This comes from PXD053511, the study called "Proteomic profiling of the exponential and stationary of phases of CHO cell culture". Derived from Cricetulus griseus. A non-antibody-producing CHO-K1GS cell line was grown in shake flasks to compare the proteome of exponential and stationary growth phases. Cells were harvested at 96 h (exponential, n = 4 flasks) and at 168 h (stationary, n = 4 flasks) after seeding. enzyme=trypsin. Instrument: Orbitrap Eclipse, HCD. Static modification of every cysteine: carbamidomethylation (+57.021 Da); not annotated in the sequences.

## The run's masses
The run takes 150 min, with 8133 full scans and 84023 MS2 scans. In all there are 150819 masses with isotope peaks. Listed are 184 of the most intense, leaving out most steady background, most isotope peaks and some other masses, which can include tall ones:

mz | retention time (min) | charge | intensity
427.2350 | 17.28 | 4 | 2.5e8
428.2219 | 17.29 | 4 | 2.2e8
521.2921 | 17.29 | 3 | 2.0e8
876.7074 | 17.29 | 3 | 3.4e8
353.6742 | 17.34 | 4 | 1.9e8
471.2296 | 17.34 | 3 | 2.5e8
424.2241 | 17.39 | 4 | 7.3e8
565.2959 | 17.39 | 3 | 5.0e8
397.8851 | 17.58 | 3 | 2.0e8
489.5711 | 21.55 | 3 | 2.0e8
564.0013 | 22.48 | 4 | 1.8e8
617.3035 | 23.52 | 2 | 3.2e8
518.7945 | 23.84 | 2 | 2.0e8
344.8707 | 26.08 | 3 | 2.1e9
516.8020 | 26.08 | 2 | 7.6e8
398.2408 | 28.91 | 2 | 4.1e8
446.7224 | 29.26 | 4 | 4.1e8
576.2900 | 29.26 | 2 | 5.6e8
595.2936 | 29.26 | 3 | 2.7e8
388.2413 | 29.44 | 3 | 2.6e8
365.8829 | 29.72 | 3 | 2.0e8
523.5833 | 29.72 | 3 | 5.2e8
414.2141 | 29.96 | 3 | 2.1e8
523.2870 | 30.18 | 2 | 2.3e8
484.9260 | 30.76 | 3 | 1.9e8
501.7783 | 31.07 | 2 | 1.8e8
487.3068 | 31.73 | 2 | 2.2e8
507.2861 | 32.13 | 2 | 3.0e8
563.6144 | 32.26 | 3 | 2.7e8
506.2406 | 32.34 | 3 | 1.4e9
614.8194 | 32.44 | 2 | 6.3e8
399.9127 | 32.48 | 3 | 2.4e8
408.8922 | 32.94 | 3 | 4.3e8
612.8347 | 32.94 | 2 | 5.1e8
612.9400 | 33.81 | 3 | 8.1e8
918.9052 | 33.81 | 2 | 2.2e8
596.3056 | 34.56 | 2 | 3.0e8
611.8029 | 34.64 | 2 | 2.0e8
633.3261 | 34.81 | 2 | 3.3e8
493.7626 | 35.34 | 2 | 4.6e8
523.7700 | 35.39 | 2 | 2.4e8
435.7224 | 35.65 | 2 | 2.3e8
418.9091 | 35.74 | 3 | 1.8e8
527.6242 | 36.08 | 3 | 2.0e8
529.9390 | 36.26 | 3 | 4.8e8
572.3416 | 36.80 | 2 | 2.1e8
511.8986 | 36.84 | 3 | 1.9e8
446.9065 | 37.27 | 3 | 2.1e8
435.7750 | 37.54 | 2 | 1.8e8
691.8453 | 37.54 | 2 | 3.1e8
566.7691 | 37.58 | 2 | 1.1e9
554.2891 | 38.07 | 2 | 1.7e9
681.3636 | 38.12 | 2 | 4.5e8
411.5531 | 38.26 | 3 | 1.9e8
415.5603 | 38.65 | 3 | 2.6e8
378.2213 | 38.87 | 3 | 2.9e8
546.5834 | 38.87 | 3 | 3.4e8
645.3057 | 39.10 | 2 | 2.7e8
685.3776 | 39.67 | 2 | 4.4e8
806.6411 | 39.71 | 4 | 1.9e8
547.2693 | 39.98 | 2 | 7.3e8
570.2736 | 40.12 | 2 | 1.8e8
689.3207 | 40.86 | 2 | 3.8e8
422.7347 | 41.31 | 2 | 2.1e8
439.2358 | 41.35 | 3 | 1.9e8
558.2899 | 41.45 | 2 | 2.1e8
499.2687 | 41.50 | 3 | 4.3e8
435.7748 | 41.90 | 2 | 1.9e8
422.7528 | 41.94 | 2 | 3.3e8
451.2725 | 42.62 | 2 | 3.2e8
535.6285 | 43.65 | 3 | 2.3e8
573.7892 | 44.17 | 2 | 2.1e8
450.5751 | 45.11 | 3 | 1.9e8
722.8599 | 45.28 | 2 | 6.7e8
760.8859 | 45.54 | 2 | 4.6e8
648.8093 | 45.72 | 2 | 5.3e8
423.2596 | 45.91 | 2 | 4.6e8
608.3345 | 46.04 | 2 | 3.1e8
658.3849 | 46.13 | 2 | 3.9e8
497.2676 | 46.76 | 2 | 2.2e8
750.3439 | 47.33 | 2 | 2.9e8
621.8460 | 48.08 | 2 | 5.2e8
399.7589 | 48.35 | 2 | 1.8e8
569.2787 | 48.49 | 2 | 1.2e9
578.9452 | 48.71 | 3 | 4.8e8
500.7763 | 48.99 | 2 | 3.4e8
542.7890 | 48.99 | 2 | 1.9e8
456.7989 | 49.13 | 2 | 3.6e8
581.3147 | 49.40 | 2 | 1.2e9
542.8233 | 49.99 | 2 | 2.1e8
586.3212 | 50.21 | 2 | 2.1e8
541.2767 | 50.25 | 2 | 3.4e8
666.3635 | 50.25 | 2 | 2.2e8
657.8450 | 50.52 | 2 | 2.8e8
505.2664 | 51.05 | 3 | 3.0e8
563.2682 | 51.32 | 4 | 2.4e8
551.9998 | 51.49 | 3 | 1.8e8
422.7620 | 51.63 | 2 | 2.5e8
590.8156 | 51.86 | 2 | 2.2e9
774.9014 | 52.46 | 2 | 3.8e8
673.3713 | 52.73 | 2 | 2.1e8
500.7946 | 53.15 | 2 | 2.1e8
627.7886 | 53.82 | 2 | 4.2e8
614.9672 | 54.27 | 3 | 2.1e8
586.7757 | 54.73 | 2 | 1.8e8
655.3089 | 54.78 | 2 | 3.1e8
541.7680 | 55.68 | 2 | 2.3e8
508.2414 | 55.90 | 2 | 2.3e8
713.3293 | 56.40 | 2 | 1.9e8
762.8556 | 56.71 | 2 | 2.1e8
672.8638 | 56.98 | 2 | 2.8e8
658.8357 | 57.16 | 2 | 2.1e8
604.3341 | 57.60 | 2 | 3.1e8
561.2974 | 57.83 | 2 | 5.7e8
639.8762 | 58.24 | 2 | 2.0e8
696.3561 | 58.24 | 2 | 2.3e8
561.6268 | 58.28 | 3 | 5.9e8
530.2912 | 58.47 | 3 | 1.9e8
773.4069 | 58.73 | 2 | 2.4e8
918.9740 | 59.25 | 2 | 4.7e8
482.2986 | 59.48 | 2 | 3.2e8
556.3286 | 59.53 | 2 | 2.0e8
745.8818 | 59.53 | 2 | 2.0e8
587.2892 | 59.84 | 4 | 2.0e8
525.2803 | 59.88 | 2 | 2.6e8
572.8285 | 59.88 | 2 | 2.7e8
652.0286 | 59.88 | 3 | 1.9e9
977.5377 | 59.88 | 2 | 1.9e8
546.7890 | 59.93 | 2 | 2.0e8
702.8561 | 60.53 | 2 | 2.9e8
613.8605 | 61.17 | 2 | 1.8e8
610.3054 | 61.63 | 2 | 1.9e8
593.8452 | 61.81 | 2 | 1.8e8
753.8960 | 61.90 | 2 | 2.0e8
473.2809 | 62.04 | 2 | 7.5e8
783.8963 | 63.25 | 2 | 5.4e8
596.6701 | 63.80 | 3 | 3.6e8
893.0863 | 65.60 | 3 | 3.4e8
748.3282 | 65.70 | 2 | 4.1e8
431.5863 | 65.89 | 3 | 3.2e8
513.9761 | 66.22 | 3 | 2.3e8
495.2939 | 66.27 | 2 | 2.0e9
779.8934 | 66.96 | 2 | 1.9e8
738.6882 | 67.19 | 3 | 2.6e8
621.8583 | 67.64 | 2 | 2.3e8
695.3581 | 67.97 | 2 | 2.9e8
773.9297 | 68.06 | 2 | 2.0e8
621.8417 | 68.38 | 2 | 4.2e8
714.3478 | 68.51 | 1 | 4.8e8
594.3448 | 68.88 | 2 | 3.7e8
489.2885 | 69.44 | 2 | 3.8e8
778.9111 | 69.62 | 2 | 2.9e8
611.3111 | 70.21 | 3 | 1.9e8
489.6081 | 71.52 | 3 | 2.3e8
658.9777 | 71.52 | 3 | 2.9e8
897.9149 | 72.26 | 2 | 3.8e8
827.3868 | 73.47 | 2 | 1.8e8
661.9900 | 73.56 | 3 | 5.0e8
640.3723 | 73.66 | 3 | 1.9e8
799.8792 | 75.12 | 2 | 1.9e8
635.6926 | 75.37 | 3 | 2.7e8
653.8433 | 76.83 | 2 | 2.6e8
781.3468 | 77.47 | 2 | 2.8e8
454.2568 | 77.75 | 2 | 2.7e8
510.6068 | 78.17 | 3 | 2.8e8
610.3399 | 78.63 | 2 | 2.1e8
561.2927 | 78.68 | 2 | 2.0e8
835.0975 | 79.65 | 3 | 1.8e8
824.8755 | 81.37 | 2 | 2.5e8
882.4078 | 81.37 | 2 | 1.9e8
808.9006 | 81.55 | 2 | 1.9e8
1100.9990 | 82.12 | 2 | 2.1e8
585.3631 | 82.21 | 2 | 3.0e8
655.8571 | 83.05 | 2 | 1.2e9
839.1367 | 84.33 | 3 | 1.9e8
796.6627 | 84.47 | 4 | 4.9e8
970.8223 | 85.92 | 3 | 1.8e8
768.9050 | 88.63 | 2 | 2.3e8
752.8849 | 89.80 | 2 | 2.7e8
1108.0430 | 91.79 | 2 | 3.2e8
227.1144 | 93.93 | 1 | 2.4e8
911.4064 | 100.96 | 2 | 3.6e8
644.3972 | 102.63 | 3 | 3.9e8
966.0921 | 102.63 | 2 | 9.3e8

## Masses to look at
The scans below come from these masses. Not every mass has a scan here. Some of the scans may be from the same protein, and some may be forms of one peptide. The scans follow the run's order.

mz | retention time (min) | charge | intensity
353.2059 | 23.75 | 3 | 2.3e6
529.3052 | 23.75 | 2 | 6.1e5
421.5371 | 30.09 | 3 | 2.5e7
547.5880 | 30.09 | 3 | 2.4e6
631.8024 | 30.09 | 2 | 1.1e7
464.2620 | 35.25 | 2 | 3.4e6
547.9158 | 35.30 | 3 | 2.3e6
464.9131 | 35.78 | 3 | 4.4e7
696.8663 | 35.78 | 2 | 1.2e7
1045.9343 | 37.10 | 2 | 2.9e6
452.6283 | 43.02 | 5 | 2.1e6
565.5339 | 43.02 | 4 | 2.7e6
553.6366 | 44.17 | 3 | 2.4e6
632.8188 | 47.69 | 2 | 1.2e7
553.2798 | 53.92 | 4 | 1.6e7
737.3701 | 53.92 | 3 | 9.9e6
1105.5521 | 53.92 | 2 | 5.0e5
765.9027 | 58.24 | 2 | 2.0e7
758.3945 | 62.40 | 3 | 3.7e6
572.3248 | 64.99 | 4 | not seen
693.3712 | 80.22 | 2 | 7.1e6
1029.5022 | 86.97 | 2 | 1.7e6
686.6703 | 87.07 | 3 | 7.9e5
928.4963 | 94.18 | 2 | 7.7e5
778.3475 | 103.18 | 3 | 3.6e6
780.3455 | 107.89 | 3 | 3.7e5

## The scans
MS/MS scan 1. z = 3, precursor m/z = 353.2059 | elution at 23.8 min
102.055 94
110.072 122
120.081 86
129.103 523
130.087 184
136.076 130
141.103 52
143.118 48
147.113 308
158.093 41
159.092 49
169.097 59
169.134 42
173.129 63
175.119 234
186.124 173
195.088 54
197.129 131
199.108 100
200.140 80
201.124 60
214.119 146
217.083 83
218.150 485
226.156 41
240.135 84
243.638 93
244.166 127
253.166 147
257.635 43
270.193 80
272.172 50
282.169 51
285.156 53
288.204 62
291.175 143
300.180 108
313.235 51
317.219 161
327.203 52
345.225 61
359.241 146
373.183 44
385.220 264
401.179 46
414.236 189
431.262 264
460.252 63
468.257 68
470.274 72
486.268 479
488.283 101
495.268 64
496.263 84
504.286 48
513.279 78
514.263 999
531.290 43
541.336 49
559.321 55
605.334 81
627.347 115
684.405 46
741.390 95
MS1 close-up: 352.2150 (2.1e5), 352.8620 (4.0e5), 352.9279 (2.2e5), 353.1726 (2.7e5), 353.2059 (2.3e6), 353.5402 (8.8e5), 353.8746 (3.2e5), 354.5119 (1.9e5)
Peak annotations: y1+ +K (147.113), y2+ +A (218.150), y3+ +V (317.219), y4+ +N (431.262), b2+ +LR (270.193), b3+ +D (385.220), b4+ +E (514.263), b4++ (257.635), b5+ +I (627.347), b6+ +N (741.390), y1-H2O+ (129.103), y1-NH3+ (130.087), y2-H2O+ (200.140), y2-NH3+ (201.124), y4-NH3+ (414.236), b2-NH3+ (253.166), a4+ (486.268), int(NV-CO) (186.124), int(NV) (214.119), int(NVA) (285.156), int(INV) (327.203), int(RDE) (401.179), imm. E (102.055)
ID: LRDEINVAK [0.99]

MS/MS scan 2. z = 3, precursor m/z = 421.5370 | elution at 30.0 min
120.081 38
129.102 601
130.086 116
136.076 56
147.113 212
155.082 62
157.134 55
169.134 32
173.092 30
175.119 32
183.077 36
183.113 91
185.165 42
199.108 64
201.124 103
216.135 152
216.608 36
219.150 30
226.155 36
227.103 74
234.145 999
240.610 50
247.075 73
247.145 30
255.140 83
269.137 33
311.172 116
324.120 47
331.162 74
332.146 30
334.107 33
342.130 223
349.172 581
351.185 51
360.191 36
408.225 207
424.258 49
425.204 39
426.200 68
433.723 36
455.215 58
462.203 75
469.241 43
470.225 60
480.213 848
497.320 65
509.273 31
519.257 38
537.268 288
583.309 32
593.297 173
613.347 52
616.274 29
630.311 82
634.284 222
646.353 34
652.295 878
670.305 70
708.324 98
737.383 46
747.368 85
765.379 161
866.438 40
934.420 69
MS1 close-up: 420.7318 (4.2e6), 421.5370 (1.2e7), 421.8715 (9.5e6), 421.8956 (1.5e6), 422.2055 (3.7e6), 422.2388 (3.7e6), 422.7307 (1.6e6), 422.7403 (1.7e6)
Peak annotations: y1+ +K (147.113), y2+ +S (234.145), y3+ +D (349.172), y4+ +M (480.213), y4++ (240.610), y5+ +L (593.297), y6+ +D (708.324), y8+ +PE (934.420), b6+ (670.305), y1-H2O+ (129.102), y1-NH3+ (130.086), y2-H2O+ (216.135), y3-H2O+ (331.162), y3-NH3+ (332.146), y4-H2O+ (462.203), b2-H2O+ (183.077), b3-H2O+ (311.172), b4-H2O+ (408.225), b5-H2O+ (537.268), b5-H2O++ (269.137), b6-H2O+ (652.295), b7-H2O+ (765.379), a2+ (173.092), int(PE-CO) (199.108), int(KP) (226.155), int(PE) (227.103), int(MD) (247.075), int(PED-H2O) (324.120), int(MDS) (334.107), int(PED) (342.130), int(PEDL) (455.215), int(KPED) (470.225)
ID: EAKPEDLMDSK [0.99]

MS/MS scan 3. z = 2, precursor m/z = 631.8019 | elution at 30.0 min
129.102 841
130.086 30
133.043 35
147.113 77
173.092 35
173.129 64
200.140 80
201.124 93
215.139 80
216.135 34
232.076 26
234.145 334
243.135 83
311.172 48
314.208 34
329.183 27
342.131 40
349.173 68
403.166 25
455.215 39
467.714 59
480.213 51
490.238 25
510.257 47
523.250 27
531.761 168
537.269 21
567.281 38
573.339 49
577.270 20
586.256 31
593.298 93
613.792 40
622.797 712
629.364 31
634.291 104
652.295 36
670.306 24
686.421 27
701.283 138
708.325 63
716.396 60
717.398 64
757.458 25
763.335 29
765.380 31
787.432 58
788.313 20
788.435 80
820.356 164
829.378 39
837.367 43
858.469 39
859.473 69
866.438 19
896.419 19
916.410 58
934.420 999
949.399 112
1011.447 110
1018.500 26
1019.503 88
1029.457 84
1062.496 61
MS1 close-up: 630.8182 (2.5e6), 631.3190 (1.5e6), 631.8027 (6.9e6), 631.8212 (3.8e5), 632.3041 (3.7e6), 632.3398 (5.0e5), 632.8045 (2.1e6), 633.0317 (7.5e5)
Same neutral mass as scan 2, in a different charge state and at about the same time. Recurring here: scan 2's b6+, y1+, y2+, y3+, y4+, y5+, y6+ and y8+.
Peak annotations: y1+ +K (147.113), y2+ +S (234.145), y3+ +D (349.173), y4+ +M (480.213), y5+ +L (593.298), y6+ +D (708.325), y7+ +E (837.367), y8+ +P (934.420), y8++ (467.714), y9++ +K (531.761), y10++ +A (567.281), b3+ +EAK (329.183), b6+ +PED (670.306), b9+ +LMD (1029.457), y1-H2O+ (129.102), y1-NH3+ (130.086), y2-H2O+ (216.135), y8-H2O+ (916.410), y9-NH3++ (523.250), b3-H2O+ (311.172), b5-H2O+ (537.269), b6-H2O+ (652.295), b7-H2O+ (765.380), b8-H2O+ (896.419), b9-H2O+ (1011.447), a2+ (173.092), p-H2O++ (622.797), int(AK) (200.140), int(PED) (342.131), int(PEDL) (455.215), int(PEDLM) (586.256), int(PEDLMD) (701.283)
ID: EAKPEDLMDSK [0.95]
Apparently also in the isolation window: LECAASGPQSLK, charge 2, m/z 630.82; its peaks: b2+ (243.135), b3+ (403.166), y6+ (629.364), y7+ (716.396), y8+ (787.432), y9+ (858.469), y10+ (1018.500)

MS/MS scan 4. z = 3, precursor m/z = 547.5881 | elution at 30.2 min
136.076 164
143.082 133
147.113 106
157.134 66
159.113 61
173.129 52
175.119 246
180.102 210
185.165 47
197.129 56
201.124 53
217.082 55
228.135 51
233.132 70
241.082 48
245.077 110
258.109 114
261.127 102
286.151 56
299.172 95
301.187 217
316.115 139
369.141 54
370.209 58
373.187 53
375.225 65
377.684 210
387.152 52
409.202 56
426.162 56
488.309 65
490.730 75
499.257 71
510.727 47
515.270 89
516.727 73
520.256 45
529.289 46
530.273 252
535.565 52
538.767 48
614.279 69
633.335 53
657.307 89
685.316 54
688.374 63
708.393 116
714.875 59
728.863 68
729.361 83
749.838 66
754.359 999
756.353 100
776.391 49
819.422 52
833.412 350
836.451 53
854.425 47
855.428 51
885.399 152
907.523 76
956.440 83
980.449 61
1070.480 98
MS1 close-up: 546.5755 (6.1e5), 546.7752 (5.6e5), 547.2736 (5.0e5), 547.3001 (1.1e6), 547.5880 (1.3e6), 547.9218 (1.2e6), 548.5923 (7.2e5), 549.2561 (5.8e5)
Peak annotations: y1+ +R (175.119), y6+ (657.307), y7+ +P (754.359), y7++ (377.684), y8+ +M (885.399), y9+ +A (956.440), y10+ +N (1070.480), y14++ (749.838), b2+ +AA (143.082), b3+ +D (258.109), b4+ +E (387.152), b7+ +ALN (685.316), b8+ +A (756.353), b4-H2O+ (369.141), int(ALN) (299.172), int(ADE) (316.115), int(ALNA) (370.209)
ID: AADEALNAMPSNGSHR [0.99]

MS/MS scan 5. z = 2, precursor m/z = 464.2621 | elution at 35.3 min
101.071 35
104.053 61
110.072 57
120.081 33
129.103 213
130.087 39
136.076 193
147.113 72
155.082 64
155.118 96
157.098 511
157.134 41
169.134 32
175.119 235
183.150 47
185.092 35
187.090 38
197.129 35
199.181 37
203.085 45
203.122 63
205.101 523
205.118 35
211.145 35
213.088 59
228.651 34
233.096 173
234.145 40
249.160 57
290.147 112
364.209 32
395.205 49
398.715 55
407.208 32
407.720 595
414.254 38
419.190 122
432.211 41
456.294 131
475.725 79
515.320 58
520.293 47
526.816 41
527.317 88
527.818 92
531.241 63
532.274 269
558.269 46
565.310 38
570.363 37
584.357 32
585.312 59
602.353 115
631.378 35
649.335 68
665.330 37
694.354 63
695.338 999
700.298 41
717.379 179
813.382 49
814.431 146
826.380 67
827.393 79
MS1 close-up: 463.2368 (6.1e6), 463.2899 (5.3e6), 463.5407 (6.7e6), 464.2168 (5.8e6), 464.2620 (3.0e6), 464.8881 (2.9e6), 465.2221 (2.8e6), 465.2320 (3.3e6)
Peak annotations: y1+ +K (147.113), y2+ +S (234.145), y5+ +PAL (515.320), y6+ +S (602.353), y7+ +D (717.379), y8+ +P (814.431), y8++ (407.720), b2+ +LP (211.145), y1-H2O+ (129.103), y1-NH3+ (130.087), y5-H2O++ (249.160), y8-H2O++ (398.715), a2+ (183.150)
ID: LPDSPALSK [0.99]
Apparently also in the isolation window: TMYLEDR, charge 2, m/z 464.22; its peaks: y1+ (175.119), b2+ (233.096), y2+ (290.147), y3+ (419.190), y4+ (532.274), y5+ (695.338), y6+ (826.380)

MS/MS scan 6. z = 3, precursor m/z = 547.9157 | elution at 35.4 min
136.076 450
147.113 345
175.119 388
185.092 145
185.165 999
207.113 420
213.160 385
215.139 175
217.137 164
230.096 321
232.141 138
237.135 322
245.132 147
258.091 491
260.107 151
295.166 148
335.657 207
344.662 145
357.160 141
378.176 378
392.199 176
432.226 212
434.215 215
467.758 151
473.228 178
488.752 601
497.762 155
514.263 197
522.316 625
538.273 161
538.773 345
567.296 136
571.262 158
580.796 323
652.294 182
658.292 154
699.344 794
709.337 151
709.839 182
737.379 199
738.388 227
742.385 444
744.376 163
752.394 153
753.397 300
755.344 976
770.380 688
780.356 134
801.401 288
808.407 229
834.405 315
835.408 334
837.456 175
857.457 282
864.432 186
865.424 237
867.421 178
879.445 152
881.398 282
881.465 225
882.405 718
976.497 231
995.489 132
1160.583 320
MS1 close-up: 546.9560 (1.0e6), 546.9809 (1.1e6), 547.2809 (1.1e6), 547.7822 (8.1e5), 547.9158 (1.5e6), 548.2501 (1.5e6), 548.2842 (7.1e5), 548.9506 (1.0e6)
Against scan 4, this peptide measures about 0.98 Da heavier. The peaks in common include that scan's y1+. Shifted by that mass, divided by the ion's charge: that scan's y6+ to 658.292, y7+ to 755.344, y7++ to 378.176.
Peak annotations: y1+ +R (175.119), y6+ (658.292), y7+ +P (755.344), y7++ (378.176)
ID: AADEALNAMPSN(deam)GSHR [0.65]

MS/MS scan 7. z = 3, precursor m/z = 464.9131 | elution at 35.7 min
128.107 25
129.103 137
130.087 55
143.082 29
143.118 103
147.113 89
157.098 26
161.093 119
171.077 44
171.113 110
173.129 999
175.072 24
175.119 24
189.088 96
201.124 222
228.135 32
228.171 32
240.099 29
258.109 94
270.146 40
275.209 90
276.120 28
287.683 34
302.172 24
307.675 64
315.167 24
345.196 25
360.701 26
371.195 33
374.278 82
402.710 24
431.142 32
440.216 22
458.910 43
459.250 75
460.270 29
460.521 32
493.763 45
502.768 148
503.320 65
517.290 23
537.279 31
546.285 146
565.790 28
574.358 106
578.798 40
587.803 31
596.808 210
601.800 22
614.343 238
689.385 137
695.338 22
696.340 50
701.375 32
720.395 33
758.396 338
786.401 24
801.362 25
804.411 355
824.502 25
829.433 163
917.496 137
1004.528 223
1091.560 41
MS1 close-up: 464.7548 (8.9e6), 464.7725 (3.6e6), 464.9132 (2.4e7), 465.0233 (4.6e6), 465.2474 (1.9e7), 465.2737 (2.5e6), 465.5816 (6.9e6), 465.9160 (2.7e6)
Peak annotations: y1+ +K (147.113), y2+ +K (275.209), y3+ +V (374.278), y4+ +E (503.320), y5+ +A (574.358), y5++ (287.683), y6+ +D (689.385), y6++ (345.196), y7+ +D (804.411), y7++ (402.710), y8+ +L (917.496), y8++ (459.250), y9+ +S (1004.528), y9++ (502.768), y10+ +S (1091.560), y10++ (546.285), y11++ +T (596.808), b2+ +SL (201.124), b3+ +T (302.172), y1-H2O+ (129.103), y1-NH3+ (130.087), y7-H2O+ (786.401), y9-H2O++ (493.763), y10-H2O++ (537.279), y11-H2O++ (587.803), b4-H2O+ (371.195), b8-H2O+ (801.362), a2+ (173.129), p-H2O+++ (458.910), int(TS-CO) (161.093), int(TS-H2O) (171.077), int(SS) (175.072), int(TS) (189.088), int(VK) (228.171), int(TSS-H2O) (258.109), int(TSS) (276.120), int(DDAE) (431.142)
ID: SLTSSLDDAEVKK [0.99]
Apparently also in the isolation window: VAGSPGWVR, charge 2, m/z 464.75; its peaks: b2+ (171.113), y1+ (175.119), b3+ (228.135), b4+ (315.167), y3+ (460.270), y4+ (517.290), y5+ (614.343), y6+ (701.375), y7+ (758.396), y8+ (829.433)

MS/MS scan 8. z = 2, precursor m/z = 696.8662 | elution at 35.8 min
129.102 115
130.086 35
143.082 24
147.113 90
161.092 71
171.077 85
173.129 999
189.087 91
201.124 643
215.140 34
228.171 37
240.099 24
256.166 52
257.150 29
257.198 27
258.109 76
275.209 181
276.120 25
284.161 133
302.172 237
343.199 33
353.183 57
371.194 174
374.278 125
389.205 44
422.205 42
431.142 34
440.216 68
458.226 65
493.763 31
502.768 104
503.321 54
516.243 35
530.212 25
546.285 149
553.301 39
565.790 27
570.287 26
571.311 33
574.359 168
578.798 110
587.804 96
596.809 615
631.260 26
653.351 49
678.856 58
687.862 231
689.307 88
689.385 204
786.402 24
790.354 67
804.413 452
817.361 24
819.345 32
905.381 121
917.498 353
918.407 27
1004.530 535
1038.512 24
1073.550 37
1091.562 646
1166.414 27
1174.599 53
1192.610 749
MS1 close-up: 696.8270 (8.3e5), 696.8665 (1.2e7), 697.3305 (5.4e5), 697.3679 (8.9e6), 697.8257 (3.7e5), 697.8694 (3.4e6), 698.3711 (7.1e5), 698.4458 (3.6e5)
Same neutral mass as scan 7, in a different charge state and at about the same time. The peaks in common include scan 7's y6+, y7+, y8+, y9+, y9++, y10+, y10++ and y11++.
Peak annotations: y1+ +K (147.113), y2+ +K (275.209), y3+ +V (374.278), y4+ +E (503.321), y5+ +A (574.359), y6+ +D (689.385), y7+ +D (804.413), y8+ +L (917.498), y9+ +S (1004.530), y9++ (502.768), y10+ +S (1091.562), y10++ (546.285), y11+ +T (1192.610), y11++ (596.809), y12++ +L (653.351), b2+ +SL (201.124), b3+ +T (302.172), b4+ +S (389.205), y1-H2O+ (129.102), y1-NH3+ (130.086), y2-H2O+ (257.198), y7-H2O+ (786.402), y9-H2O++ (493.763), y10-H2O+ (1073.550), y11-H2O+ (1174.599), y11-H2O++ (587.804), b3-H2O+ (284.161), b4-H2O+ (371.194), b5-H2O+ (458.226), b6-H2O+ (571.311), a2+ (173.129), p-H2O++ (687.862), int(TS-CO) (161.092), int(TS-H2O) (171.077), int(TS) (189.087), int(LT) (215.140), int(VK) (228.171), int(TSS-H2O) (258.109), int(TSS) (276.120), int(DDAE) (431.142)
ID: SLTSSLDDAEVKK [0.99]

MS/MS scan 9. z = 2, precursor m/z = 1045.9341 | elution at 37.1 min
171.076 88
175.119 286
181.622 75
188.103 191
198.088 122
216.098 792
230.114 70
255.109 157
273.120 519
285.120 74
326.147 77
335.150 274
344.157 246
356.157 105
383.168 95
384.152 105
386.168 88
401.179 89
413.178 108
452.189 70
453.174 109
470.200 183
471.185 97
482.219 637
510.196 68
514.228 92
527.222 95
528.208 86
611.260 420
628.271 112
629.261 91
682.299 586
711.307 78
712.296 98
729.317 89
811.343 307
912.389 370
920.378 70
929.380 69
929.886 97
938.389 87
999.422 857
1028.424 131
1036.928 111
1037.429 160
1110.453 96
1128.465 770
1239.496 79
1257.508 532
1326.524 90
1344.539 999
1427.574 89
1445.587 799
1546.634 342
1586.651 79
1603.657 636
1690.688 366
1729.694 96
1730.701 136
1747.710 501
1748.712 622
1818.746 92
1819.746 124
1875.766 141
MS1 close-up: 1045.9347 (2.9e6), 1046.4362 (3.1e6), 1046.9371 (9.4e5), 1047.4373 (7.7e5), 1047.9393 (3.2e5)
Peak annotations: y1+ +R (175.119), y2+ +C (335.150), y3+ +F (482.219), y4+ +E (611.260), y5+ +A (682.299), y6+ +E (811.343), y7+ +T (912.389), y8+ +S (999.422), y9+ +E (1128.465), y10+ +E (1257.508), y10++ (629.261), y11+ +S (1344.539), y12+ +T (1445.587), y13+ +T (1546.634), y14+ +G (1603.657), y15+ +S (1690.688), y16+ +G (1747.710), y17+ +A (1818.746), y18+ +G (1875.766), y18++ (938.389), b2+ +NT (216.098), b3+ +G (273.120), b4+ +A (344.157), b5+ +G (401.179), y9-H2O+ (1110.453), y10-H2O+ (1239.496), y11-H2O+ (1326.524), y12-H2O+ (1427.574), y16-H2O+ (1729.694), y18-H2O++ (929.380), b2-H2O+ (198.088), b3-H2O+ (255.109), b4-H2O+ (326.147), b5-H2O+ (383.168), b5-NH3+ (384.152), b6-H2O+ (470.200), b6-NH3+ (471.185), b7-H2O+ (527.222), b7-NH3+ (528.208), b8-H2O+ (628.271), b9-H2O+ (729.317), a2+ (188.103), p-H2O++ (1036.928), p-NH3++ (1037.429), int(TGA) (230.114), y18-H2O++ iso1 (929.886), y16-H2O+ iso1 (1730.701), y16+ iso1 (1748.712), y17+ iso1 (1819.746)
ID: NTGAGSGTTSEESTEAEFCR [0.99]

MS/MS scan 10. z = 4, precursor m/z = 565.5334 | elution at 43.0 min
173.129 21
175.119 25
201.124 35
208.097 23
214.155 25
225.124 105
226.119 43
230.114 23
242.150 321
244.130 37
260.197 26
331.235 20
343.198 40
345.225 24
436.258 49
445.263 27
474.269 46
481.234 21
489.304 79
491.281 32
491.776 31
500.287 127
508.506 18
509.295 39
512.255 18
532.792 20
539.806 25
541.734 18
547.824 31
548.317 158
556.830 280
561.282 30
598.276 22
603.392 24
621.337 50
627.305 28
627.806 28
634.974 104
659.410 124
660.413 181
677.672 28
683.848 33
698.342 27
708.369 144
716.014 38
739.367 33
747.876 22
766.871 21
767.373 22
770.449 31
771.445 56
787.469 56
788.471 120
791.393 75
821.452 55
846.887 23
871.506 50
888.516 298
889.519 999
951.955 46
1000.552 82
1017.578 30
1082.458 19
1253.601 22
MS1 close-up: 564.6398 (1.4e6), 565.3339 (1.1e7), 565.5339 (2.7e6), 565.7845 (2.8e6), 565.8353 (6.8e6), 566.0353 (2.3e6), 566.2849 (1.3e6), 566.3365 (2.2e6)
Peak annotations: y1+ +R (175.119), y3+ +AV (345.225), y4+ +E (474.269), y5+ +F (621.337), y6+ +S (708.369), y7+ +L (821.452), y9++ +DK (532.792), y12++ +SED (698.342), y13++ +H (766.871), y14++ +C (846.887), y16++ +PL (951.955), y16+++ (634.974), y17+++ +K (677.672), y17++++ (508.506), y18+++ +D (716.014), b10++ (598.276), b4-H2O+ (436.258), b13-H2O++ (767.373), a2+ (201.124), p-NH3++++ (561.282)
ID: IDKPLCHSEDDKLSFEAVR [0.99]
Apparently also in the isolation window: LQTQGLGTALK, charge 2, m/z 565.33; its peaks: b2+ (242.150), y2+ (260.197), y3+ (331.235), b3+ (343.198), y5+ (489.304), y7+ (659.410), y8+ (787.469), y9+ (888.516)

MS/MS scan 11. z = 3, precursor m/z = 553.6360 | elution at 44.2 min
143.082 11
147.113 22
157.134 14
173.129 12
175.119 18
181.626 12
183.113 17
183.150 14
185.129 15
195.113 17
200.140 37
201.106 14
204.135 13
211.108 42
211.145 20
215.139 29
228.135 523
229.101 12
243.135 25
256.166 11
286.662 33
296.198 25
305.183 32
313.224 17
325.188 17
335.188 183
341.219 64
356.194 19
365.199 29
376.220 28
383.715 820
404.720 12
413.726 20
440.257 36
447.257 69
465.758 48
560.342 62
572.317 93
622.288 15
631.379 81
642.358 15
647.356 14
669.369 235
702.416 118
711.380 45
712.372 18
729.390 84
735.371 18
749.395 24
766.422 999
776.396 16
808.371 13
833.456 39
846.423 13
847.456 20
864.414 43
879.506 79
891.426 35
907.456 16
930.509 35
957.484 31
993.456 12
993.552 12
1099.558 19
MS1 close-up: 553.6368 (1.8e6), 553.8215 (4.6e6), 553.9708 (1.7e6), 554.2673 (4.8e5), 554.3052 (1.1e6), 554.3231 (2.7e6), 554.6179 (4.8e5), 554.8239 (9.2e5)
Peak annotations: y1+ +K (147.113), y2+ +G (204.135), y3+ +T (305.183), y4+ +A (376.220), y5+ +A (447.257), y6+ +L (560.342), y7+ +A (631.379), y8+ +A (702.416), y9+ +M (833.456), y10+ +P (930.509), y10++ (465.758), b2+ +KA (200.140), b3+ +L (313.224), b6+ +QSN (642.358), b7+ +S (729.390), b7++ (365.199), b8++ +P (413.726), b9+ +M (957.484), b11+ +AA (1099.558), b2-NH3+ (183.113), b3-NH3+ (296.198), b7-H2O+ (711.380), b7-H2O++ (356.194), b8-H2O++ (404.720), int(AAL) (256.166)
ID: KALQSNSPMAALAATGK [0.99]
Apparently also in the isolation window: INIPPPSVNR, charge 2, m/z 553.82; its peaks: y1+ (175.119), b2+ (228.135), b3+ (341.219), y5+ (572.317), y6+ (669.369), y7+ (766.422), y8+ (879.506), y9+ (993.552)

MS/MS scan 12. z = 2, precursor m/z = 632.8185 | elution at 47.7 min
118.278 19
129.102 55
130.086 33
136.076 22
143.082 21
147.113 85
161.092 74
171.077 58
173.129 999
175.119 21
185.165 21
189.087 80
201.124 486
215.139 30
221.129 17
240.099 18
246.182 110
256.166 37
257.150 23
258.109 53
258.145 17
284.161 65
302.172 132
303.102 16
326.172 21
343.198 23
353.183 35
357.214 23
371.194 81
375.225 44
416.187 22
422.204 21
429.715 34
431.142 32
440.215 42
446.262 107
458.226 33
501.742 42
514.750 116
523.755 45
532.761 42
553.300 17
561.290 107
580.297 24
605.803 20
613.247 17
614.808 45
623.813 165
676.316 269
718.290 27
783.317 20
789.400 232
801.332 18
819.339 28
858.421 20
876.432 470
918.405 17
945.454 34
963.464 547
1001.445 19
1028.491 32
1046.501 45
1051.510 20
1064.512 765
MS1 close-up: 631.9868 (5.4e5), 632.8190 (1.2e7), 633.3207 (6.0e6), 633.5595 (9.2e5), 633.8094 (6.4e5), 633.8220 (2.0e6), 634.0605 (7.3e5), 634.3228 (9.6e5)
Relative to scan 7, this peptide measures about 128.10 Da lighter. Shared peaks include scan 7's b2+, b3+ and y1+. Shifted by that mass: scan 7's y3+ to 246.182 (y2+ here), y4+ to 375.225 (y3+ here), y5+ to 446.262 (y4+ here), y6+ to 561.290 (y5+ here), y7+ to 676.316 (y6+ here).
Peak annotations: y1+ +K (147.113), y2+ +V (246.182), y3+ +E (375.225), y4+ +A (446.262), y5+ +D (561.290), y6+ +D (676.316), y7+ +L (789.400), y8+ +S (876.432), y9+ +S (963.464), y10+ +T (1064.512), y10++ (532.761), b2+ +SL (201.124), b3+ +T (302.172), y1-H2O+ (129.102), y1-NH3+ (130.086), y3-H2O+ (357.214), y8-H2O+ (858.421), y8-H2O++ (429.715), y9-H2O+ (945.454), y10-H2O+ (1046.501), y10-H2O++ (523.755), y11-H2O++ (580.297), b3-H2O+ (284.161), b4-H2O+ (371.194), b5-H2O+ (458.226), b10-H2O+ (1001.445), a2+ (173.129), p-H2O++ (623.813), int(TS-CO) (161.092), int(TS-H2O) (171.077), int(TS) (189.087), int(LT) (215.139), int(DDAE) (431.142)
ID: SLTSSLDDAEVK [0.99]

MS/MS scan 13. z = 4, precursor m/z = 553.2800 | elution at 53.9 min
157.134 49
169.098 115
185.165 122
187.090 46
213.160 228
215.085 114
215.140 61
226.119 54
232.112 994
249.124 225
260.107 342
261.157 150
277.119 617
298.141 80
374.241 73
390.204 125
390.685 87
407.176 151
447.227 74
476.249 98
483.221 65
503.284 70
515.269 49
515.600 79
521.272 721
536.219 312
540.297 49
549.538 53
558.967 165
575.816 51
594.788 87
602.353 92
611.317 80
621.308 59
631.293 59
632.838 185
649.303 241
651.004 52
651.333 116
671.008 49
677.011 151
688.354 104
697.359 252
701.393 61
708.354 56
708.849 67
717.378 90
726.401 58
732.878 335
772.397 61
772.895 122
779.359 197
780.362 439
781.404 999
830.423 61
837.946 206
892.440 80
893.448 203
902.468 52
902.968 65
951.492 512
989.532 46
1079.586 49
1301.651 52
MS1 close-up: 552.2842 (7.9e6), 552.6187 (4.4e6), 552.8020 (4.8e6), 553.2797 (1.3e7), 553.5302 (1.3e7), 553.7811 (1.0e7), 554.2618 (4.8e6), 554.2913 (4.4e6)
Peak annotations: y2+ +NK (261.157), y3+ +I (374.241), y4+ +E (503.284), y5+ +V (602.353), y6+ +D (717.378), y8+ +PH (951.492), y8++ (476.249), y9+ +K (1079.586), y9++ (540.297), y10++ +A (575.816), y11++ +N (632.838), y12++ +E (697.359), y13++ +A (732.878), y14++ +P (781.404), y14+++ (521.272), y15++ +L (837.946), y15+++ (558.967), y16++ +E (902.468), y17+++ +F (651.004), b2+ +CV (260.107), b3+ +F (407.176), b4+ +E (536.219), b5+ +L (649.303), y12-H2O++ (688.354), y14-H2O++ (772.397), y14-NH3++ (772.895), b5-H2O+ (631.293), b11-H2O++ (621.308), a2+ (232.112), int(PA) (169.098), int(FE-CO) (249.124), int(FE) (277.119), int(PAE) (298.141), int(FEL) (390.204), int(PAENA) (483.221), int(PAENAK) (611.317), y17+++ iso1 (651.333), y16++ iso1 (902.968)
ID: CVFELPAENAKPHDVEINK [0.99]

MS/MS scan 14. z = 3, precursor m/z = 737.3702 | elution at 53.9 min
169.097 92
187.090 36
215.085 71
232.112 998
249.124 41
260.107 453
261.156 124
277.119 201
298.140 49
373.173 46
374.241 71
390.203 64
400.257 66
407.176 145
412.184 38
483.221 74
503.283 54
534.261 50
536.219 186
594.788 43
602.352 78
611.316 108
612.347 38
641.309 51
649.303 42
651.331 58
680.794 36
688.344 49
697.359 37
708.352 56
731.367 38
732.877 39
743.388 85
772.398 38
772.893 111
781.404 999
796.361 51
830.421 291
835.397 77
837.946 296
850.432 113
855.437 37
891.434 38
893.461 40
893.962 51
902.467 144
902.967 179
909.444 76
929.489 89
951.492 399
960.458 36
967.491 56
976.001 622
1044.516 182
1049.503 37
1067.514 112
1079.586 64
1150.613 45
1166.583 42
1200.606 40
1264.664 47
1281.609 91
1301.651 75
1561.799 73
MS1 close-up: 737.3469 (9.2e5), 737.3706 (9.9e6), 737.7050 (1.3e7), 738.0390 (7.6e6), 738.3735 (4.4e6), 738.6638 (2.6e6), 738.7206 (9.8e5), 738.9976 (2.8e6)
Same neutral mass as scan 13, in a different charge state and at about the same time. Shared peaks include that scan's y5+, y8+, y9+, y12++, y13++, y14++, y15++ and y16++.
Peak annotations: y2+ +NK (261.156), y3+ +I (374.241), y4+ +E (503.283), y5+ +V (602.352), y8+ +PHD (951.492), y9+ +K (1079.586), y10+ +A (1150.613), y11+ +N (1264.664), y12++ +E (697.359), y13++ +A (732.877), y14+ +P (1561.799), y14++ (781.404), y15++ +L (837.946), y16++ +E (902.467), y17++ +F (976.001), b2+ +CV (260.107), b3+ +F (407.176), b4+ +E (536.219), b5+ +L (649.303), y14-H2O++ (772.398), y14-NH3++ (772.893), y16-H2O++ (893.461), y16-NH3++ (893.962), y17-NH3++ (967.491), b14-NH3++ (796.361), a2+ (232.112), p-H2O+++ (731.367), int(PA) (169.097), int(FE-CO) (249.124), int(FE) (277.119), int(PAE) (298.140), int(FEL) (390.203), int(PAEN) (412.184), int(PAENA) (483.221), int(PAENAK) (611.316), y16++ iso1 (902.967)
ID: CVFELPAENAKPHDVEINK [0.99]

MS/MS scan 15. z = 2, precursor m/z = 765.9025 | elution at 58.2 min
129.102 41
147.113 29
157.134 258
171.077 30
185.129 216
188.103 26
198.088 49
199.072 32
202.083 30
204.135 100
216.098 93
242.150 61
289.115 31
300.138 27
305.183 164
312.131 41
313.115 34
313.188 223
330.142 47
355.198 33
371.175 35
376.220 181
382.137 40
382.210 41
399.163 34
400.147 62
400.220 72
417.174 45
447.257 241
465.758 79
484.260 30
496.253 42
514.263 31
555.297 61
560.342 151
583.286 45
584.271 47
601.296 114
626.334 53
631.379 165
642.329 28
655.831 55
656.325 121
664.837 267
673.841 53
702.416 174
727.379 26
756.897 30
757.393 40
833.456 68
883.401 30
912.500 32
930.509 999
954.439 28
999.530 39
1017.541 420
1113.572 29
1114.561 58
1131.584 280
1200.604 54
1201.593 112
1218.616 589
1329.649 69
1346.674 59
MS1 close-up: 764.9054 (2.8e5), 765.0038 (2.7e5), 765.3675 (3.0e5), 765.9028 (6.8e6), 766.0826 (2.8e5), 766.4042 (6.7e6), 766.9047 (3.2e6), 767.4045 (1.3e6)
Relative to scan 11, this peptide measures about 128.10 Da lighter. Shared peaks include scan 11's y4+, y5+, y6+, y7+, y8+, y9+, y10+ and y10++. Moved by the same mass: that scan's b3+ to 185.129 (b2+ here), b6+ to 514.263 (b5+ here), b7+ to 601.296 (b6+ here).
Peak annotations: y1+ +K (147.113), y2+ +G (204.135), y3+ +T (305.183), y4+ +A (376.220), y5+ +A (447.257), y6+ +L (560.342), y7+ +A (631.379), y8+ +A (702.416), y9+ +M (833.456), y10+ +P (930.509), y10++ (465.758), y11+ +S (1017.541), y12+ +N (1131.584), y13+ +S (1218.616), y14+ +Q (1346.674), y14++ (673.841), b2+ +AL (185.129), b3+ +Q (313.188), b4+ +S (400.220), b5+ +N (514.263), b6+ +S (601.296), y1-H2O+ (129.102), y10-H2O+ (912.500), y11-H2O+ (999.530), y12-H2O+ (1113.572), y12-NH3+ (1114.561), y13-H2O+ (1200.604), y13-NH3+ (1201.593), y14-NH3+ (1329.649), y14-H2O++ (664.837), b4-H2O+ (382.210), b5-H2O+ (496.253), b6-H2O+ (583.286), b6-NH3+ (584.271), b9-NH3+ (883.401), b10-NH3+ (954.439), a2+ (157.134), p-H2O++ (756.897), p-NH3++ (757.393), int(QS-CO) (188.103), int(QS-H2O) (198.088), int(SN) (202.083), int(QS) (216.098), int(LQ) (242.150), int(SNS) (289.115), int(PMA) (300.138), int(QSN-H2O) (312.131), int(QSN) (330.142), int(PMAA) (371.175), int(QSNS) (417.174), int(PMAAL) (484.260), int(PMAALA) (555.297)
ID: ALQSNSPMAALAATGK [0.99]

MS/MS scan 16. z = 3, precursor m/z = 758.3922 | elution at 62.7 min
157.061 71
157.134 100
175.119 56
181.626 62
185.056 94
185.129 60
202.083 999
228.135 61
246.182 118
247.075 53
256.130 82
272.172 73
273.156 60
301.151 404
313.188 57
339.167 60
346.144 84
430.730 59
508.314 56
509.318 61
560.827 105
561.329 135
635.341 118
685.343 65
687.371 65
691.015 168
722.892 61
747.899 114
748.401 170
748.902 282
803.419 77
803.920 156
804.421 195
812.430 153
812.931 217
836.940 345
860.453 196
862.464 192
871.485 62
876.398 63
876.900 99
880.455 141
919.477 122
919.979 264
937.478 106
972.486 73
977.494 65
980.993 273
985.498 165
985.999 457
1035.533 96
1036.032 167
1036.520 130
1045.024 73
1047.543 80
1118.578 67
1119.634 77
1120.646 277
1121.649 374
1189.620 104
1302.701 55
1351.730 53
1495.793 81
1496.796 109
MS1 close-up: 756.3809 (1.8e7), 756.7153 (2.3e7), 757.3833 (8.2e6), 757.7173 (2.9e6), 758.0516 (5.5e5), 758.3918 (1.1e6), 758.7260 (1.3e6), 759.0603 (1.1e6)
Relative to scan 15, the neutral mass is about 742.36 Da heavier. Recurring here: that scan's b2+ and b3+. Shifted by that mass, divided by the ion's charge: that scan's y3+ to 1047.543 (y10+ here), y4+ to 1118.578 (y11+ here), y5+ to 1189.620 (y12+ here), y6+ to 1302.701 (y13+ here), y10++ to 836.940 (y17++ here).
Peak annotations: y1+ +R (175.119), y10+ (1047.543), y11+ +A (1118.578), y12+ +A (1189.620), y13+ +L (1302.701), y14++ +A (687.371), y15++ +A (722.892), y17++ +PM (836.940), y18++ +S (880.455), y19++ +N (937.478), y20++ +S (980.993), y21++ +Q (1045.024), b2+ +AL (185.129), b3+ +Q (313.188), y20-NH3++ (972.486), a2+ (157.134), int(AATG) (301.151)
ID: ALQSNSPMAALAATGKEEGLSAR [0.99]

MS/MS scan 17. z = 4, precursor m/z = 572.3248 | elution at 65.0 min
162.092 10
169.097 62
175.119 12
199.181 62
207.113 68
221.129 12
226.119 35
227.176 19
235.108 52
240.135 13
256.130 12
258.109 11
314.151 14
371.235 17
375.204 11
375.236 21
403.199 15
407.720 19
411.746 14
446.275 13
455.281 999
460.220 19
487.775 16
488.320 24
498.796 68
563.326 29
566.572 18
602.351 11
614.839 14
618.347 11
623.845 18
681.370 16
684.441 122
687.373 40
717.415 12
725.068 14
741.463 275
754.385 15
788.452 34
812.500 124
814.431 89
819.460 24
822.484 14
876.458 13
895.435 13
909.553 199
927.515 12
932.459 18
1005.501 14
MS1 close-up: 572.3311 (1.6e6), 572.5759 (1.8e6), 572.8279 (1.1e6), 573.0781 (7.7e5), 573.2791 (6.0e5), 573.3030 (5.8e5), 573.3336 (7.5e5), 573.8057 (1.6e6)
Against scan 5, this peptide measures about 1358.76 Da heavier. The peaks in common include that scan's y6+, y8+ and y8++.
Peak annotations: y6+ (602.351), y8+ +PD (814.431), y8++ (407.720), y9+ +L (927.515), y16++ (819.460), y20+++ (687.373), y21+++ +I (725.068), b2+ +LI (227.176), a2+ (199.181)
ID: LIEGVHPGSLVEKLPDSPALSK [0.90]

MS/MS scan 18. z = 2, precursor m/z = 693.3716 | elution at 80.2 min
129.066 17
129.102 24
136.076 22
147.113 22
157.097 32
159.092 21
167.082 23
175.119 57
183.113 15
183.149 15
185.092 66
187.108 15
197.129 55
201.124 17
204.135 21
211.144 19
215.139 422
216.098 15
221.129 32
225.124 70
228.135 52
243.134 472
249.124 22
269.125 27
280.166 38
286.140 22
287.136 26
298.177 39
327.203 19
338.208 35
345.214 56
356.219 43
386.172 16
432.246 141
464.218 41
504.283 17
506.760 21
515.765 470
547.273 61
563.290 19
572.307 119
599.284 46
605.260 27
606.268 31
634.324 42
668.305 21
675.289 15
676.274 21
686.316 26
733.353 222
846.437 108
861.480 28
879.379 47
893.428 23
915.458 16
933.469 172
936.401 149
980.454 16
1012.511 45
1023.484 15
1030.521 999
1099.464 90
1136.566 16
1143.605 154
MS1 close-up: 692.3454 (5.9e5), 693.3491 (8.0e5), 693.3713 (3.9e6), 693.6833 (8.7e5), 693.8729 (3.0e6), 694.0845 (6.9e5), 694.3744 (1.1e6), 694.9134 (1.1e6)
Peak annotations: y1+ +K (147.113), y3+ +PT (345.214), y4+ +S (432.246), y5+ +D (547.273), y6+ +W (733.353), y7+ +I (846.437), y8+ +S (933.469), y9+ +P (1030.521), y9++ (515.765), y10+ +L (1143.605), y10++ (572.307), b2+ +EI (243.134), b3+ +L (356.219), y1-H2O+ (129.102), y3-H2O+ (327.203), y8-H2O+ (915.458), y9-H2O+ (1012.511), y9-H2O++ (506.760), b2-H2O+ (225.124), b3-H2O+ (338.208), a2+ (215.139), int(PS-CO) (157.097), int(PS-H2O) (167.082), int(SI-H2O) (183.113), int(LP-CO) (183.149), int(PS) (185.092), int(SI) (201.124), int(LP) (211.144), int(LPS-H2O) (280.166), int(SPT) (286.140), int(LPS) (298.177), int(PSIWD) (599.284), int(PSIWDS) (686.316), imm. W (159.092)
ID: EILPSIWDSPTK [0.99]
Apparently also in the isolation window: GAVVGIDLGTTNSCVAVMEGK, charge 3, m/z 693.35; its peaks: b2+ (129.066), y2+ (204.135), b3+ (228.135), y4+ (464.218), y5+ (563.290), y6+ (634.324), y8+ (893.428), y9+ (980.454)

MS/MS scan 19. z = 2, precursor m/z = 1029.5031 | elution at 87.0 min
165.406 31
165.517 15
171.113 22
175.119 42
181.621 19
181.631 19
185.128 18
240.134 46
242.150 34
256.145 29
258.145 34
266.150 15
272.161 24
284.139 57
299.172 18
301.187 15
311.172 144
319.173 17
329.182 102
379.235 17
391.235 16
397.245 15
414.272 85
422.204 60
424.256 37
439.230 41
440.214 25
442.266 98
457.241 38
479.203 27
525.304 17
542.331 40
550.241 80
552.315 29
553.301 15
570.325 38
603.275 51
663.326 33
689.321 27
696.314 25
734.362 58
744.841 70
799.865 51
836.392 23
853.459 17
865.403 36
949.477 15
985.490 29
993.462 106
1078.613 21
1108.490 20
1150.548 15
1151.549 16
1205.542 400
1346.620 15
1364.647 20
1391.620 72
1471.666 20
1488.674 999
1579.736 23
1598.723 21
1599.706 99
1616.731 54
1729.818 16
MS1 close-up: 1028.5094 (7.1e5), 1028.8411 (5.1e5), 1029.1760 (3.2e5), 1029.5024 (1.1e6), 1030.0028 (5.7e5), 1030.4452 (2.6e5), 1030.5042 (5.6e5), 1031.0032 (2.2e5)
Peak annotations: y1+ +R (175.119), y3+ +GS (319.173), y4+ +C (479.203), y5+ +A (550.241), y6+ +I (663.326), y7+ +A (734.362), y8+ +M (865.403), y9+ +Q (993.462), y10+ +D (1108.490), y11+ +P (1205.542), y11++ (603.275), y12+ +W (1391.620), y12++ (696.314), y13+ +P (1488.674), y13++ (744.841), y14+ +Q (1616.731), y15+ +L (1729.818), b2+ +GL (171.113), b3+ +S (258.145), b4+ +A (329.182), b5+ +L (442.266), b6+ +Q (570.325), b8+ +PW (853.459), y14-H2O+ (1598.723), y14-NH3+ (1599.706), y14-H2O++ (799.865), b3-H2O+ (240.134), b4-H2O+ (311.172), b5-H2O+ (424.256), b6-H2O+ (552.315), b6-NH3+ (553.301), a4+ (301.187), a5+ (414.272), a6+ (542.331), int(AL) (185.128), int(LQ) (242.150), int(PW-CO) (256.145), int(LSA) (272.161), int(PW) (284.139)
ID: GLSALQPWPDQMAIACGSR [0.99]

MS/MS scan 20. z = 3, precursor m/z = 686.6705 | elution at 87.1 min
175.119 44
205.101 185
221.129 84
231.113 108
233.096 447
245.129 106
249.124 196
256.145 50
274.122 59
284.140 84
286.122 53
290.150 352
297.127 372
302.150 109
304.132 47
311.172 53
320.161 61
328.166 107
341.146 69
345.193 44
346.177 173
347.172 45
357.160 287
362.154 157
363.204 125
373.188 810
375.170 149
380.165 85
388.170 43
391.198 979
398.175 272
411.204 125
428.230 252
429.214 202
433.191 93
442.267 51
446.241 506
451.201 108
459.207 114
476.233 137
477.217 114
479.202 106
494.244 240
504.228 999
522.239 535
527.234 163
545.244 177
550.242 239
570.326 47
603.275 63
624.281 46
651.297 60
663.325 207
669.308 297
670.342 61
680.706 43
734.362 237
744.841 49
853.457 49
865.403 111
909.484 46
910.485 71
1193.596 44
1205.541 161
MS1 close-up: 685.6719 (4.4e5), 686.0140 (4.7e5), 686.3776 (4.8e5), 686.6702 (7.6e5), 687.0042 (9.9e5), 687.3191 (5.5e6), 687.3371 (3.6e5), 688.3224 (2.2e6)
Same neutral mass as scan 19, in a different charge state and at about the same time. Shared peaks include scan 19's y4+, y5+, y6+, y7+, y8+, y11+, y11++ and y13++.
Peak annotations: y1+ +R (175.119), y4+ +CGS (479.202), y5+ +A (550.242), y6+ +I (663.325), y7+ +A (734.362), y8+ +M (865.403), y11+ +PDQ (1205.541), y11++ (603.275), y13++ +PW (744.841), b5+ (442.267), b6+ +Q (570.326), b8+ +PW (853.457), b11+ +PDQ (1193.596), b4-H2O+ (311.172)
ID: GLSALQPWPDQMAIACGSR [0.90]

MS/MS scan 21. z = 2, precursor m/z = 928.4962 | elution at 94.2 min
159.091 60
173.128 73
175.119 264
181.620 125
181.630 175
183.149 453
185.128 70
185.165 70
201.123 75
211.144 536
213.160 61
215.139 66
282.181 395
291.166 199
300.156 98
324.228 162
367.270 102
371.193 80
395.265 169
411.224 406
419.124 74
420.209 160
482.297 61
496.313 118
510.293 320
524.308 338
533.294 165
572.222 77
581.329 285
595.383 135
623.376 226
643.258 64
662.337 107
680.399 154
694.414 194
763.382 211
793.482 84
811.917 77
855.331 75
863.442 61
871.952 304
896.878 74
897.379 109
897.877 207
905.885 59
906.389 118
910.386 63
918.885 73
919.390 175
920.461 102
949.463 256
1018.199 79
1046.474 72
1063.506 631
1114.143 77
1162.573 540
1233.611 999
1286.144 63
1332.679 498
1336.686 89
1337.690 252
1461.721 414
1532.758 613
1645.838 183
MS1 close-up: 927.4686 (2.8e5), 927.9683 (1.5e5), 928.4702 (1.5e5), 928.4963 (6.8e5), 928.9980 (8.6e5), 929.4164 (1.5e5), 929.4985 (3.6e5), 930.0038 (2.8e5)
Peak annotations: y3+ +GSK (291.166), y4+ +E (420.209), y5+ +I (533.294), y6+ +E (662.337), y7+ +T (763.382), y8+ +W (949.463), y9+ +N (1063.506), y10+ +V (1162.573), y11+ +A (1233.611), y12+ +V (1332.679), y13+ +E (1461.721), y14+ +A (1532.758), y15+ +I (1645.838), y16++ +P (871.952), b2+ +IP (211.144), b3+ +I (324.228), b4+ +A (395.265), b5+ +E (524.308), b6+ +V (623.376), b7+ +A (694.414), b8+ +V (793.482), y9-NH3+ (1046.474), y16-NH3++ (863.442), a2+ (183.149), a4+ (367.270), a5+ (496.313), a6+ (595.383), int(IA) (185.128), int(PIA) (282.181), int(AEV) (300.156), int(AEVA) (371.193), int(PIAE) (411.224), int(PIAEV) (510.293), int(PIAEVA) (581.329), imm. W (159.091)
ID: IPIAEVAVNWTEIEGSK [0.99]

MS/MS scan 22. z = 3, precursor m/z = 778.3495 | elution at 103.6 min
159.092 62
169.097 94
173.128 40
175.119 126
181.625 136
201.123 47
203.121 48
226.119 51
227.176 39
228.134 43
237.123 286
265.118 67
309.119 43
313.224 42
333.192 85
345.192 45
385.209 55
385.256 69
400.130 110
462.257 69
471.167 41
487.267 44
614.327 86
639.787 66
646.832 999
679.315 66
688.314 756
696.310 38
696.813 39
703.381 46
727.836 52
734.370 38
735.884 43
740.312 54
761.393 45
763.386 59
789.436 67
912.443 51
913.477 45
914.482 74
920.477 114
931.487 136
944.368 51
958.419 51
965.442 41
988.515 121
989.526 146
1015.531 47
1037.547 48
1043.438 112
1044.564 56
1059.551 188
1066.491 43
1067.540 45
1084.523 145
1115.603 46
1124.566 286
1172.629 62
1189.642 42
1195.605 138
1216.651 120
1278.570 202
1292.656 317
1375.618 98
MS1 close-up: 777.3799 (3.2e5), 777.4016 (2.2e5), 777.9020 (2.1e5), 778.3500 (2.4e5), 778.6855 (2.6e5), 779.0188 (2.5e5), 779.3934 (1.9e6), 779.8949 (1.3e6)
Peak annotations: y2+ +WK (333.192), y6+ (763.386), y8+ +SD (965.442), y9+ +T (1066.491), y11+ +PD (1278.570), y11++ (639.787), y12+ +P (1375.618), y12++ (688.314), b6+ (740.312), b8+ +FA (958.419), y5-H2O+ (614.327), y12-H2O++ (679.315), imm. W (159.092)
ID: FMVQSM(ox)FAPPDTSDMEAVWK [0.60]; else FM(ox)VQSMFAPPDTSDMEAVWK [0.30]
The fragments leave the site open.

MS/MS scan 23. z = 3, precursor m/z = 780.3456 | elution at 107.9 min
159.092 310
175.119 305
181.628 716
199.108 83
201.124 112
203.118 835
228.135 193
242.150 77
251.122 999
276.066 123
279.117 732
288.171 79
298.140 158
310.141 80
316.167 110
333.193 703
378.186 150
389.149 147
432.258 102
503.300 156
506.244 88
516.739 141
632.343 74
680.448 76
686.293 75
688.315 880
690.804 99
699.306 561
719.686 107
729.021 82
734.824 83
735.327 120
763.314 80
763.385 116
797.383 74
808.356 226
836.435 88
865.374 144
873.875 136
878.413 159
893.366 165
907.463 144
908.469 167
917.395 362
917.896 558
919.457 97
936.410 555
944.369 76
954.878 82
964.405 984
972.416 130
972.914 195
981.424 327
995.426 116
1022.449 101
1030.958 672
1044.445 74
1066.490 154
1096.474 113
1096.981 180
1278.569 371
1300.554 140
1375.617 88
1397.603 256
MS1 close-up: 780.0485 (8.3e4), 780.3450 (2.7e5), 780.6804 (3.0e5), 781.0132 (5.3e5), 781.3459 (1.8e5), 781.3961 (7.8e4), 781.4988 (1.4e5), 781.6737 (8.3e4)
Peak annotations: y2+ +WK (333.193), y3+ +V (432.258), y4+ +A (503.300), y5+ +E (632.343), y6+ +M (763.385), y7+ +D (878.413), y9+ +TS (1066.490), y11+ +PD(na) (1300.554), y12+ +P (1397.603), y12++ (699.306), y13++ +A (734.824), y14++ +F (808.356), y15++ +M (873.875), y16++ +S (917.395), y17++ +Q (981.424), y18++ +V (1030.958), y19++ +M (1096.474), b2+ +FM (279.117), b3+ +V (378.186), b4+ +Q (506.244), y2-NH3+ (316.167), y17-H2O++ (972.416), y17-NH3++ (972.914), b9-NH3+ (1022.449), a2+ (251.122), int(VQ) (228.135), imm. W (159.092), y13++ iso1 (735.327), y16++ iso1 (917.896), y19++ iso1 (1096.981)
ID: FMVQSMFAPPDTSDMEAVWK with a sodium ion in place of a proton (+21.982 Da) (unlocalised) [0.90]

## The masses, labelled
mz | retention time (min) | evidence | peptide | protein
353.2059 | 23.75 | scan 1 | LRDEINVAK | Stromal interaction molecule 1 (A0A8C2QMI8)
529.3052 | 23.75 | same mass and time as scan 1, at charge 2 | LRDEINVAK | Stromal interaction molecule 1 (A0A8C2QMI8)
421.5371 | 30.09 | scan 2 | EAKPEDLMDSK | Vapb
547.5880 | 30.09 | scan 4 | AADEALNAMPSNGSHR | Stromal interaction molecule 1 (A0A8C2QMI8)
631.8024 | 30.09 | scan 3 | EAKPEDLMDSK | Vapb
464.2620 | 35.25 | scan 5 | LPDSPALSK | Stromal interaction molecule 1 (A0A8C2QMI8)
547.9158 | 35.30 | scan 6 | AADEALNAMPSN(deam)GSHR (uncertain) | Stromal interaction molecule 1 (A0A8C2QMI8), if the peptide is right
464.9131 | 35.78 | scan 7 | SLTSSLDDAEVKK | Vapb
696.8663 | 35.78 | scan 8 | SLTSSLDDAEVKK | Vapb
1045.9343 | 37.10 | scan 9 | NTGAGSGTTSEESTEAEFCR | Stromal interaction molecule 1 (A0A8C2QMI8)
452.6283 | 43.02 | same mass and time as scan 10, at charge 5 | IDKPLCHSEDDKLSFEAVR | Stromal interaction molecule 1 (A0A8C2QMI8)
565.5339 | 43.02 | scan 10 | IDKPLCHSEDDKLSFEAVR | Stromal interaction molecule 1 (A0A8C2QMI8)
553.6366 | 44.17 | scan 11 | KALQSNSPMAALAATGK | Vapb
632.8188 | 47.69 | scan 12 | SLTSSLDDAEVK | Vapb
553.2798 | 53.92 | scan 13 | CVFELPAENAKPHDVEINK | Vapb
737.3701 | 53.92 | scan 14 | CVFELPAENAKPHDVEINK | Vapb
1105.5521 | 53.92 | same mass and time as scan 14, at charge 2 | CVFELPAENAKPHDVEINK | Vapb
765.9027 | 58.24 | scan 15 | ALQSNSPMAALAATGK | Vapb
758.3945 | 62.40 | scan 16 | ALQSNSPMAALAATGKEEGLSAR | Vapb
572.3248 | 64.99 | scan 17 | LIEGVHPGSLVEKLPDSPALSK | Stromal interaction molecule 1 (A0A8C2QMI8)
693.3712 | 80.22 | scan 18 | EILPSIWDSPTK | Alg5
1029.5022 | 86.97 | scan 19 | GLSALQPWPDQMAIACGSR | Alg5
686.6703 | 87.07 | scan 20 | GLSALQPWPDQMAIACGSR | Alg5
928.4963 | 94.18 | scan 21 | IPIAEVAVNWTEIEGSK | Alg5
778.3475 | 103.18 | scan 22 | FMVQSM(ox)FAPPDTSDMEAVWK (site uncertain) | Vapb
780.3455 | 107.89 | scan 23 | FMVQSMFAPPDTSDMEAVWK with a sodium ion in place of a proton (+21.982 Da); the site is not settled | Vapb

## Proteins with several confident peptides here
- Scans 1, 4, 5, 9, 10 and 17: 6 peptides of Stromal interaction molecule 1 (A0A8C2QMI8). These scans cover residues 31-69, 286-294 and 651-688 of its 793 residues. Scan 6 may belong here too.
- Scans 2, 3, 7, 8, 11, 12, 13, 14, 15, 16, 22 and 23: 8 peptides of Vesicle-associated membrane protein, associated protein B and C (Vapb, A0A3L7HJ29). These scans cover residues 88-118, 121-139, 156-168 and 200-223 of its 243 residues.
- Scans 18, 19, 20 and 21: 3 peptides of Dolichyl-phosphate beta-glucosyltransferase (Alg5, A0A8C2MKH8). These scans cover residues 54-65, 179-197 and 273-289 of its 324 residues.